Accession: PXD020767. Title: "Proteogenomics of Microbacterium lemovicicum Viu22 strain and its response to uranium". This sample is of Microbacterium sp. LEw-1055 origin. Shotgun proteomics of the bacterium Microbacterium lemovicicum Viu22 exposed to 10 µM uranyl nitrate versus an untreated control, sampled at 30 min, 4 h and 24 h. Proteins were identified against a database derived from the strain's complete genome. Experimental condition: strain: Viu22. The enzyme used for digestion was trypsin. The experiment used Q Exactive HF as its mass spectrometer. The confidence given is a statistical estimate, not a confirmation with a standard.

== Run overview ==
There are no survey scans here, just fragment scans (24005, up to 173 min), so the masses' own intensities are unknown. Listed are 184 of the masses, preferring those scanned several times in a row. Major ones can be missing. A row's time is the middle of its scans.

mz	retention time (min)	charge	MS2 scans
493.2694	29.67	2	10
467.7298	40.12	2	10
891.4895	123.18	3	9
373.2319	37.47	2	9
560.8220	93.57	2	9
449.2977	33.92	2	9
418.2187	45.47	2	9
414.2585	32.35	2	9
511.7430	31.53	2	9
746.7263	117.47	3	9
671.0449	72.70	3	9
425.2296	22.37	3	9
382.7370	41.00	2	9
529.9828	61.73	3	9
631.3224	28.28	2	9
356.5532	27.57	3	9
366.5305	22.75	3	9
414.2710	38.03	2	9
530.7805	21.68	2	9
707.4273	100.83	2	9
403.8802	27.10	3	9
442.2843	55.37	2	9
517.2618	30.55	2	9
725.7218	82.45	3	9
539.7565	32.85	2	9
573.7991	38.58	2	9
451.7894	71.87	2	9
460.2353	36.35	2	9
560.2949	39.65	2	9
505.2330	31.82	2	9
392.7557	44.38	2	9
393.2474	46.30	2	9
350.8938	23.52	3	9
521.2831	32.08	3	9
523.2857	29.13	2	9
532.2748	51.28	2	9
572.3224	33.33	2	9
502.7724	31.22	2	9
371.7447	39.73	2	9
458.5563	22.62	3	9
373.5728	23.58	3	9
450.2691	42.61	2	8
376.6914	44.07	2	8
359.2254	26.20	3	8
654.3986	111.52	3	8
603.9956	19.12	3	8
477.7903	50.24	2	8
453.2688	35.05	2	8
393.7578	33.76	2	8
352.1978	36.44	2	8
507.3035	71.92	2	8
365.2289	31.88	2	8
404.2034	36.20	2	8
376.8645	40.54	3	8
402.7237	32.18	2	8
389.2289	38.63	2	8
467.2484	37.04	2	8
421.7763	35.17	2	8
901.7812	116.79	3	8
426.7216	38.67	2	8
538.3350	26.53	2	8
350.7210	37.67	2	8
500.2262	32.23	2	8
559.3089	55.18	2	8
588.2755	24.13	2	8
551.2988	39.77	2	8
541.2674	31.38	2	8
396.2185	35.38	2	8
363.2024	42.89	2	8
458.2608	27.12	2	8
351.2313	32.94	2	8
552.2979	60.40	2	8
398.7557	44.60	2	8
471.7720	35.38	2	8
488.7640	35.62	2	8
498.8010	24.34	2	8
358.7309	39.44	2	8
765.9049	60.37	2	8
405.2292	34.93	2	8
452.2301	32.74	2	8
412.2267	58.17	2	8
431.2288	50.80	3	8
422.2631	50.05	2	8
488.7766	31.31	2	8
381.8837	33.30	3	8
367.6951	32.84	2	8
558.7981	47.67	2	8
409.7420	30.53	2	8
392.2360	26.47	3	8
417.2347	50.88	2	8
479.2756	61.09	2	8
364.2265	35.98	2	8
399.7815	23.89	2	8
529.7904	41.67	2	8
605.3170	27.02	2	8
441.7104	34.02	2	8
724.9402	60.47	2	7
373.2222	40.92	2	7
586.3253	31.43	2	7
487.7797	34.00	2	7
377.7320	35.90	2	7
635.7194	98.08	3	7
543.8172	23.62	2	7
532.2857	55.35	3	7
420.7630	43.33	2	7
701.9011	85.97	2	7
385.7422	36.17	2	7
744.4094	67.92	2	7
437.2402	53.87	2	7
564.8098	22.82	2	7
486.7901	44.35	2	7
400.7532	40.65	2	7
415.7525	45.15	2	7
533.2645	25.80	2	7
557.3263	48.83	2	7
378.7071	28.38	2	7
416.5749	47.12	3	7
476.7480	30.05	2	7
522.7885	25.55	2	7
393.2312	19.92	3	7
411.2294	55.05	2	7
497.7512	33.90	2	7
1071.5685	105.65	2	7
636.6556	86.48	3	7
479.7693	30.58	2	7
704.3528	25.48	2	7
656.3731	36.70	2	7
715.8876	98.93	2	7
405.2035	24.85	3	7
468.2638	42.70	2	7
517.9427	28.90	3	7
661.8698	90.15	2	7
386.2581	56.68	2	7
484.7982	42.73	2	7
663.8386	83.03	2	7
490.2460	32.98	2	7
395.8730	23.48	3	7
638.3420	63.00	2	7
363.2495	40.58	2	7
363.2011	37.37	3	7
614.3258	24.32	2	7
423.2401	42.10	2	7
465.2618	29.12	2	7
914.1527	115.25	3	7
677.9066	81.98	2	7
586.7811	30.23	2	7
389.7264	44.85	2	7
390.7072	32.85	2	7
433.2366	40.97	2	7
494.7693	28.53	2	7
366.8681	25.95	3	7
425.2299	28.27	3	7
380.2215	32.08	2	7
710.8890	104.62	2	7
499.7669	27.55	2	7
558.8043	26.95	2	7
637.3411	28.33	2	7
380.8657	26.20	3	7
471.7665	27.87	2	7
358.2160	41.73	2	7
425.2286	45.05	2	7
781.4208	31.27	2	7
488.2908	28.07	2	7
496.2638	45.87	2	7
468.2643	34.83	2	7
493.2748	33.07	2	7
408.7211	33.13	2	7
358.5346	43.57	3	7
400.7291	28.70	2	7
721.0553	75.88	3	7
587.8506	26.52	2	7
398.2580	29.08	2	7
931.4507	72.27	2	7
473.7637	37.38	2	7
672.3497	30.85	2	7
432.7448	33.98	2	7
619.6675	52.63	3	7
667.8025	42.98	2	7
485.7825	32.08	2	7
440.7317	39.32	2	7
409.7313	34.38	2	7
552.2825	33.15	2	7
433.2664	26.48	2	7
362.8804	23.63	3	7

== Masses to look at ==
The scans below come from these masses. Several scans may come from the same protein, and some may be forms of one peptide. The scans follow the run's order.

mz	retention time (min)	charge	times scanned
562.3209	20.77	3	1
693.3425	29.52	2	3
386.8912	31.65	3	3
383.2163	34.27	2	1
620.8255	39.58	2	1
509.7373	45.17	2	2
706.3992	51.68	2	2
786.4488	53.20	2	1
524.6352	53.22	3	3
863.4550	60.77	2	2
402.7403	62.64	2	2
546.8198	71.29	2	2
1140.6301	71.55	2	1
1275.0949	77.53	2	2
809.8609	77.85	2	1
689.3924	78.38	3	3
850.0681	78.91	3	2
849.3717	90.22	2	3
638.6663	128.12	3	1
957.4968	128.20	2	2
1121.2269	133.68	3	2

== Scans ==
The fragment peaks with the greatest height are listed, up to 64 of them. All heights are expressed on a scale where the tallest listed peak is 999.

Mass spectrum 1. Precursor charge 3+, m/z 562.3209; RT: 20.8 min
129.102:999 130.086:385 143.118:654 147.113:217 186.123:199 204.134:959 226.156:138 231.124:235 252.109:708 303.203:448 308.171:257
Best match: AVHNPKHEVTVGLVGK - 0.90
Fragment matches:
* 147.113 = y1
* 204.134 = y2
* 303.203 = y3
* 308.171 = b3
* 129.102 = y1-H2O
* 130.086 = y1-NH3
* 186.123 = y2-H2O
* 143.118 = a2
* 226.156 = internal-PK
* 252.109 = internal-HN

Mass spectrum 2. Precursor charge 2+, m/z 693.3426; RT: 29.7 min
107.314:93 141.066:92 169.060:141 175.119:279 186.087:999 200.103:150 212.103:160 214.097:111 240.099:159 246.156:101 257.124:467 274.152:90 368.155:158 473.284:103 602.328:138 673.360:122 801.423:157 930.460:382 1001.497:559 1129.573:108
Best match: ANAQAEQAENLAR - 0.99
Fragment matches:
* 175.119 = y1
* 246.156 = y2
* 473.284 = y4
* 602.328 = y5
* 673.360 = y6
* 801.423 = y7
* 930.460 = y8
* 1001.497 = y9
* 1129.573 = y10
* 186.087 = b2
* 257.124 = b3
* 169.060 = b2-NH3
* 240.099 = b3-NH3
* 368.155 = b4-NH3
* 200.103 = internal-AQ

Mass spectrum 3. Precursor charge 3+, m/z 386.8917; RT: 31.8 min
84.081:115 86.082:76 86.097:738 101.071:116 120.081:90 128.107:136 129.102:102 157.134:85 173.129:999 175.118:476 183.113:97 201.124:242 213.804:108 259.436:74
Best match: no peptide assigned

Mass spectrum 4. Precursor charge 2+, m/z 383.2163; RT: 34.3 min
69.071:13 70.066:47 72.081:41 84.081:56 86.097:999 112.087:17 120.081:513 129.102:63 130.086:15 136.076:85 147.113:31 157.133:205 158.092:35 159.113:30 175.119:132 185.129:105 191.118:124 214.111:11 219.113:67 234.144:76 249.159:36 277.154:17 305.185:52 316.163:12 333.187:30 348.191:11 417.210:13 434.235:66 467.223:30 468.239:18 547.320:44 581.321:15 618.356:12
Best match: FAITGTR - 0.99
Fragment matches:
* 175.119 = y1
* 333.187 = y3
* 434.235 = y4
* 547.320 = y5
* 618.356 = y6
* 219.113 = b2
* 158.092 = y1-NH3
* 316.163 = y3-NH3
* 417.210 = y4-NH3
* 191.118 = a2
* 157.133 = internal-AI-CO
* 185.129 = internal-AI
* 86.097 = imm. L/I
* 112.087 = imm. R-NH3
* 120.081 = imm. F

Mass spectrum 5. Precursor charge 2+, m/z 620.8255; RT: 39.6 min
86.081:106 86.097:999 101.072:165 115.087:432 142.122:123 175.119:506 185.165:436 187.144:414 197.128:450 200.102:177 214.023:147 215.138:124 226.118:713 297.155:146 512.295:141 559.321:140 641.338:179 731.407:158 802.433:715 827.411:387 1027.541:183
Best match: LTAQWEHISR - 0.99
Fragment matches:
* 175.119 = y1
* 512.295 = y4
* 641.338 = y5
* 827.411 = y6
* 215.138 = b2
* 197.128 = b2-H2O
* 187.144 = a2
* 200.102 = internal-AQ
* 86.097 = imm. L/I
* 101.072 = imm. Q

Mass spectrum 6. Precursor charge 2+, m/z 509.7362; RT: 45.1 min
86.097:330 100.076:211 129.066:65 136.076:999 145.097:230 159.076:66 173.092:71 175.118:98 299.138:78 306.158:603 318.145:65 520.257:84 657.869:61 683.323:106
Best match: ATYYVDMR - 0.99
From: Orotate phosphoribosyltransferase (pyrE, A0A2T7WX47, Microbacterium testaceum)
Fragment matches:
* 175.118 = y1
* 306.158 = y2
* 520.257 = y4
* 683.323 = y5
* 173.092 = b2
* 318.145 = b3-H2O
* 145.097 = a2
* 136.076 = imm. Y

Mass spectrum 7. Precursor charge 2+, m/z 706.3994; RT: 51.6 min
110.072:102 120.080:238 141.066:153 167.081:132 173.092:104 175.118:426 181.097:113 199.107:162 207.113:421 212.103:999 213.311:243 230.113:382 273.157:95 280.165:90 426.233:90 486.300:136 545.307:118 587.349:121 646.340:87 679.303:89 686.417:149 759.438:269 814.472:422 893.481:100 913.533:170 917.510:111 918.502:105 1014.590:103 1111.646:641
Best match: ASAAPTVQVTPLTR - 0.99
Fragment matches:
* 175.118 = y1
* 486.300 = y4
* 587.349 = y5
* 686.417 = y6
* 814.472 = y7
* 1014.590 = y9
* 1111.646 = y10
* 230.113 = b3
* 141.066 = b2-H2O
* 212.103 = b3-H2O
* 181.097 = internal-PT-H2O
* 199.107 = internal-PT
* 426.233 = internal-PTVQ

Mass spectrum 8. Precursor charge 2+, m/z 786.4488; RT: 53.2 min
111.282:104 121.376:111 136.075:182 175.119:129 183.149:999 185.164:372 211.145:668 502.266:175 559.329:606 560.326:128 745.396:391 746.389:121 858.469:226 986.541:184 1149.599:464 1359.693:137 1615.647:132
Best match: LVPIYQIADKQQR - 0.98
Fragment matches:
* 175.119 = y1
* 559.329 = y4
* 745.396 = y6
* 858.469 = y7
* 986.541 = y8
* 1149.599 = y9
* 185.164 = a2
* 183.149 = internal-PI-CO
* 211.145 = internal-PI
* 502.266 = internal-PIYQ
* 136.075 = imm. Y

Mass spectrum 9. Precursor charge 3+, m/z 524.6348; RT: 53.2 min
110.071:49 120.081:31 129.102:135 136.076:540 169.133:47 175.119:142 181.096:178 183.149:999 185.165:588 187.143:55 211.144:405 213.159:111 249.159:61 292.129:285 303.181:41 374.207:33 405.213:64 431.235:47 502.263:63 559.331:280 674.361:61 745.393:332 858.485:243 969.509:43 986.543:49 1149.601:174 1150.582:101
Same neutral mass as scan 8, at another charge and at about the same time. Recurring here: scan 8's y1, y4, y6, y7, y8 and y9.
Best match: LVPIYQIADKQQR - 0.99
Fragment matches:
* 175.119 = y1
* 303.181 = y2
* 431.235 = y3
* 559.331 = y4
* 674.361 = y5
* 745.393 = y6
* 858.485 = y7
* 986.543 = y8
* 1149.601 = y9
* 213.159 = b2
* 969.509 = y8-NH3
* 185.165 = a2
* 183.149 = internal-PI-CO
* 211.144 = internal-PI
* 292.129 = internal-YQ
* 374.207 = internal-PIY
* 405.213 = internal-IYQ
* 502.263 = internal-PIYQ
* 136.076 = imm. Y

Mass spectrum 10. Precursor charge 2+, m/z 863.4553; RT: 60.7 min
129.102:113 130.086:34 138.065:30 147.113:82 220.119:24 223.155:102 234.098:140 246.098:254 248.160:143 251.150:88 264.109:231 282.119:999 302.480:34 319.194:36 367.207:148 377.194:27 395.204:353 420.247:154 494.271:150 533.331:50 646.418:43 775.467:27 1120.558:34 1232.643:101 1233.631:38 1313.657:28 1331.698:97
Best match: GSHIVLDNDELLTATK - 0.99
Fragment matches:
* 147.113 = y1
* 248.160 = y2
* 319.194 = y3
* 420.247 = y4
* 533.331 = y5
* 646.418 = y6
* 775.467 = y7
* 1232.643 = y11
* 1331.698 = y12
* 282.119 = b3
* 395.204 = b4
* 494.271 = b5
* 129.102 = y1-H2O
* 130.086 = y1-NH3
* 264.109 = b3-H2O
* 377.194 = b4-H2O
* 367.207 = a4
* 223.155 = internal-HI-CO
* 251.150 = internal-HI

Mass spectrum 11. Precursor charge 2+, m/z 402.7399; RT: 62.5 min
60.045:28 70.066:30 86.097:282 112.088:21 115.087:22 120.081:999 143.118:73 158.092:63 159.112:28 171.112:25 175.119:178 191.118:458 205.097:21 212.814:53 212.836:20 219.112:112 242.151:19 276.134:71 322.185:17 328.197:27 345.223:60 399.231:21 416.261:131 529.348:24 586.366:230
Best match: AFGLAGLR - 0.99
Fragment matches:
* 175.119 = y1
* 345.223 = y3
* 416.261 = y4
* 529.348 = y5
* 586.366 = y6
* 219.112 = b2
* 276.134 = b3
* 158.092 = y1-NH3
* 328.197 = y3-NH3
* 399.231 = y4-NH3
* 191.118 = a2
* 143.118 = internal-GL-CO
* 171.112 = internal-GL
* 205.097 = internal-FG
* 242.151 = internal-GLA
* 86.097 = imm. L/I
* 112.088 = imm. R-NH3
* 120.081 = imm. F

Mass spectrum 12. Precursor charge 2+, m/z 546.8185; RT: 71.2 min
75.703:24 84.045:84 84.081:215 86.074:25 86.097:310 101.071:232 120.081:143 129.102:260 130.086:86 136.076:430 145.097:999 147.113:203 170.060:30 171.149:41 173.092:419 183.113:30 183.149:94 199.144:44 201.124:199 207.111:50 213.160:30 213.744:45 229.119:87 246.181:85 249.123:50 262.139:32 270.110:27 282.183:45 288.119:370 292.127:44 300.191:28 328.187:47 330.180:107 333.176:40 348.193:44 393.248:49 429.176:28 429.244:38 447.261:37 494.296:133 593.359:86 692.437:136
Best match: TADIVVTFVK - 0.99
Fragment matches:
* 147.113 = y1
* 246.181 = y2
* 393.248 = y3
* 494.296 = y4
* 593.359 = y5
* 692.437 = y6
* 173.092 = b2
* 288.119 = b3
* 129.102 = y1-H2O
* 130.086 = y1-NH3
* 270.110 = b3-H2O
* 145.097 = a2
* 171.149 = internal-VV-CO
* 183.113 = internal-VT-H2O
* 199.144 = internal-VV
* 201.124 = internal-VT
* 213.160 = internal-IV
* 229.119 = internal-DI
* 249.123 = internal-TF
* 282.183 = internal-VVT-H2O
* 300.191 = internal-VVT
* 328.187 = internal-DIV
* 330.180 = internal-VTF-H2O
* 348.193 = internal-VTF
* 447.261 = internal-VVTF
* 84.081 = imm. K-NH3
* 86.097 = imm. L/I
* 120.081 = imm. F

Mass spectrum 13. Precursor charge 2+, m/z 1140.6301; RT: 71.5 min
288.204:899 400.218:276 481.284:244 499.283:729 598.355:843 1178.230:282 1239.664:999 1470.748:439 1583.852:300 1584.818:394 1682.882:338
Best match: VGDKVVVISGSPPGIIGSTNDIR - 0.90
Fragment matches:
* 288.204 = y2
* 1239.664 = y12
* 1470.748 = y15
* 1583.852 = y16
* 1682.882 = y17
* 400.218 = b4
* 499.283 = b5
* 598.355 = b6
* 481.284 = b5-H2O

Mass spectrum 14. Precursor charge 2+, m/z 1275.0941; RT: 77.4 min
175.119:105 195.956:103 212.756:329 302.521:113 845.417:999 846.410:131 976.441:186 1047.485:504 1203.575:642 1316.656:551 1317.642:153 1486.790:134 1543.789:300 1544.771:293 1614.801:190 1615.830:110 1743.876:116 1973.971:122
Best match: SGGSTDATEEAGGIIGVAMPTQQSER - 0.90
Fragment matches:
* 175.119 = y1
* 845.417 = y7
* 976.441 = y8
* 1047.485 = y9
* 1203.575 = y11
* 1316.656 = y12
* 1486.790 = y14
* 1543.789 = y15
* 1614.801 = y16
* 1743.876 = y17
* 1973.971 = y19

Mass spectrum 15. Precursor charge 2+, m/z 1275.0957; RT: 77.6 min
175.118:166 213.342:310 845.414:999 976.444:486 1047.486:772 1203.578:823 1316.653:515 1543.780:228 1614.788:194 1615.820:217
The same precursor as scan 14 and at about the same time. The peaks in common include that scan's y1, y7, y8, y9, y11, y12 and y15.
Best match: SGGSTDATEEAGGIIGVAMPTQQSER - 0.90
Fragment matches:
* 175.118 = y1
* 845.414 = y7
* 976.444 = y8
* 1047.486 = y9
* 1203.578 = y11
* 1316.653 = y12
* 1543.780 = y15

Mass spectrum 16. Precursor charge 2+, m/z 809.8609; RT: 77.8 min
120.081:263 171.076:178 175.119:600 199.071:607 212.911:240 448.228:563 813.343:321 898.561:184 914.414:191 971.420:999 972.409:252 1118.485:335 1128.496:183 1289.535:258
Best match: ESLGNFGTSYDWSR - 0.99
Fragment matches:
* 175.119 = y1
* 448.228 = y3
* 813.343 = y6
* 914.414 = y7
* 971.420 = y8
* 1118.485 = y9
* 1289.535 = y11
* 199.071 = b2-H2O
* 120.081 = imm. F

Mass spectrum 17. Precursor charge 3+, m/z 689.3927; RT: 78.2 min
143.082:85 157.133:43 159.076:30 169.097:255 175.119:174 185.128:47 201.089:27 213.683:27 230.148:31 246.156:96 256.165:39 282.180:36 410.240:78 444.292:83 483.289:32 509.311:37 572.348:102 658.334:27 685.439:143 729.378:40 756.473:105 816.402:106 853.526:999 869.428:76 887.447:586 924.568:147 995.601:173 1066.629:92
Best match: SATKIDAEAIAAAPALQVVAR - 0.99
Fragment matches:
* 175.119 = y1
* 246.156 = y2
* 444.292 = y4
* 572.348 = y5
* 685.439 = y6
* 756.473 = y7
* 853.526 = y8
* 924.568 = y9
* 995.601 = y10
* 1066.629 = y11
* 159.076 = b2
* 816.402 = b8
* 887.447 = b9
* 483.289 = b5-H2O
* 869.428 = b9-H2O
* 143.082 = internal-AA
* 157.133 = internal-AI-CO
* 169.097 = internal-AP
* 185.128 = internal-AI
* 201.089 = internal-AE
* 230.148 = internal-TK
* 256.165 = internal-AIA
* 282.180 = internal-PAL
* 410.240 = internal-PALQ
* 509.311 = internal-PALQV

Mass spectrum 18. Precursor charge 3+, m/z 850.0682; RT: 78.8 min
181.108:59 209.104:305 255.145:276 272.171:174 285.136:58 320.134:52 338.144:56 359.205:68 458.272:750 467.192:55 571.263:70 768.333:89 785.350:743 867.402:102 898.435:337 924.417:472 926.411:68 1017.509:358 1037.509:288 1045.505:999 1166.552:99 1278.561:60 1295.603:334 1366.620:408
Best match: RGNGGEVDLFHAEEIGYMDVSPR - 0.99
Fragment matches:
* 272.171 = y2
* 359.205 = y3
* 458.272 = y4
* 867.402 = y7
* 924.417 = y8
* 1037.509 = y9
* 1166.552 = y10
* 1295.603 = y11
* 1366.620 = y12
* 571.263 = b6
* 785.350 = b8
* 898.435 = b9
* 1045.505 = b10
* 255.145 = y2-NH3
* 1278.561 = y11-NH3
* 768.333 = b8-NH3
* 1017.509 = a10
* 181.108 = internal-HA-CO
* 209.104 = internal-HA
* 285.136 = internal-FH
* 320.134 = internal-HAE-H2O
* 338.144 = internal-HAE
* 467.192 = internal-HAEE

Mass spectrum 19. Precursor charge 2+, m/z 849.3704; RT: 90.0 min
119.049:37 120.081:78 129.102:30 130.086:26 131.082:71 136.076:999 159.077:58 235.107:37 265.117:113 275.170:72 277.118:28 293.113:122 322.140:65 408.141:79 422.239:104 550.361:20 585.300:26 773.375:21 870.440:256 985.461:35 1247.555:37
Best match: SAYEDFDPSTYFGAK - 0.99
Fragment matches:
* 275.170 = y3
* 422.239 = y4
* 585.300 = y5
* 773.375 = y7
* 870.440 = y8
* 985.461 = y9
* 1247.555 = y11
* 159.077 = b2
* 322.140 = b3
* 129.102 = y1-H2O
* 130.086 = y1-NH3
* 131.082 = a2
* 235.107 = internal-AY
* 265.117 = internal-TY
* 293.113 = internal-YE
* 408.141 = internal-YED
* 120.081 = imm. F
* 136.076 = imm. Y

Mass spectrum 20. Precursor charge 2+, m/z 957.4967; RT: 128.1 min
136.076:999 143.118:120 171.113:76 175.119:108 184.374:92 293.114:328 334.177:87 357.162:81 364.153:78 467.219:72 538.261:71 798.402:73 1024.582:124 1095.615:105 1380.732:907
Best match: GIYEAPGMALLFIAYER - 0.99
Fragment matches:
* 175.119 = y1
* 467.219 = y3
* 538.261 = y4
* 798.402 = y6
* 1024.582 = y8
* 1095.615 = y9
* 1380.732 = y12
* 171.113 = b2
* 334.177 = b3
* 143.118 = a2
* 293.114 = internal-YE
* 364.153 = internal-YEA
* 136.076 = imm. Y

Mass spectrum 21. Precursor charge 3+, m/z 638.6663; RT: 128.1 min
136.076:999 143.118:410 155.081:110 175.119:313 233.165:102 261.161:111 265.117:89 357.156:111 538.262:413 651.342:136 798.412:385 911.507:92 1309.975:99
The same neutral mass as scan 20, in a different charge state and at about the same time. The peaks in common include scan 20's y1, y4 and y6.
Best match: GIYEAPGMALLFIAYER - 0.90
Fragment matches:
* 175.119 = y1
* 538.262 = y4
* 651.342 = y5
* 798.412 = y6
* 911.507 = y7
* 143.118 = a2
* 155.081 = internal-PG
* 233.165 = internal-LF-CO
* 261.161 = internal-LF
* 357.156 = internal-APGM
* 136.076 = imm. Y

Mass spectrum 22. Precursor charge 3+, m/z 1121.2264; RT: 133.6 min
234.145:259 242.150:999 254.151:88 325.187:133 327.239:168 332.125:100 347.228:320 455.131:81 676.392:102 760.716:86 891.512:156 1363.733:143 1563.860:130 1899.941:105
Best match: ALGLTTEDIMAEFAGYDSIEETLSKDTILSK - 0.60; something else - 0.40
Fragment matches:
* 234.145 = y2
* 347.228 = y3
* 676.392 = y6
* 891.512 = y8
* 1363.733 = y12
* 1563.860 = y14
* 242.150 = b3

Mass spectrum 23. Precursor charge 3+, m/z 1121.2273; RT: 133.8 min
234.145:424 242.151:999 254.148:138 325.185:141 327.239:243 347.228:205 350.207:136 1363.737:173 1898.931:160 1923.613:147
Best match: ALGLTTEDIMAEFAGYDSIEETLSKDTILSK - 0.60; something else - 0.40
Fragment matches:
* 234.145 = y2
* 347.228 = y3
* 1363.737 = y12
* 1898.931 = y17
* 242.151 = b3

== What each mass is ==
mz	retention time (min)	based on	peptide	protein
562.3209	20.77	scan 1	AVHNPKHEVTVGLVGK	-
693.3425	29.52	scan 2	ANAQAEQAENLAR	-
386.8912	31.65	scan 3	unknown	-
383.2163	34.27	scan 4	FAITGTR	-
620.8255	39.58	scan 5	LTAQWEHISR	-
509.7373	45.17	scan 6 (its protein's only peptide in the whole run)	ATYYVDMR	pyrE (rests on one peptide)
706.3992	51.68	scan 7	ASAAPTVQVTPLTR	-
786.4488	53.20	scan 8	LVPIYQIADKQQR	-
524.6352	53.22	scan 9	LVPIYQIADKQQR	-
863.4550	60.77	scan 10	GSHIVLDNDELLTATK	-
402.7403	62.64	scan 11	AFGLAGLR	-
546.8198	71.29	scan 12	TADIVVTFVK	-
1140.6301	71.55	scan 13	VGDKVVVISGSPPGIIGSTNDIR	-
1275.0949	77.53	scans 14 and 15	SGGSTDATEEAGGIIGVAMPTQQSER	-
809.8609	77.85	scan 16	ESLGNFGTSYDWSR	-
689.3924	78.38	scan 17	SATKIDAEAIAAAPALQVVAR	-
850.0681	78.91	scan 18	RGNGGEVDLFHAEEIGYMDVSPR	-
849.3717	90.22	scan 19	SAYEDFDPSTYFGAK	-
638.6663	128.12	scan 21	GIYEAPGMALLFIAYER	-
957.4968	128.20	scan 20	GIYEAPGMALLFIAYER	-
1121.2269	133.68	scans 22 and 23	ALGLTTEDIMAEFAGYDSIEETLSKDTILSK (uncertain)	-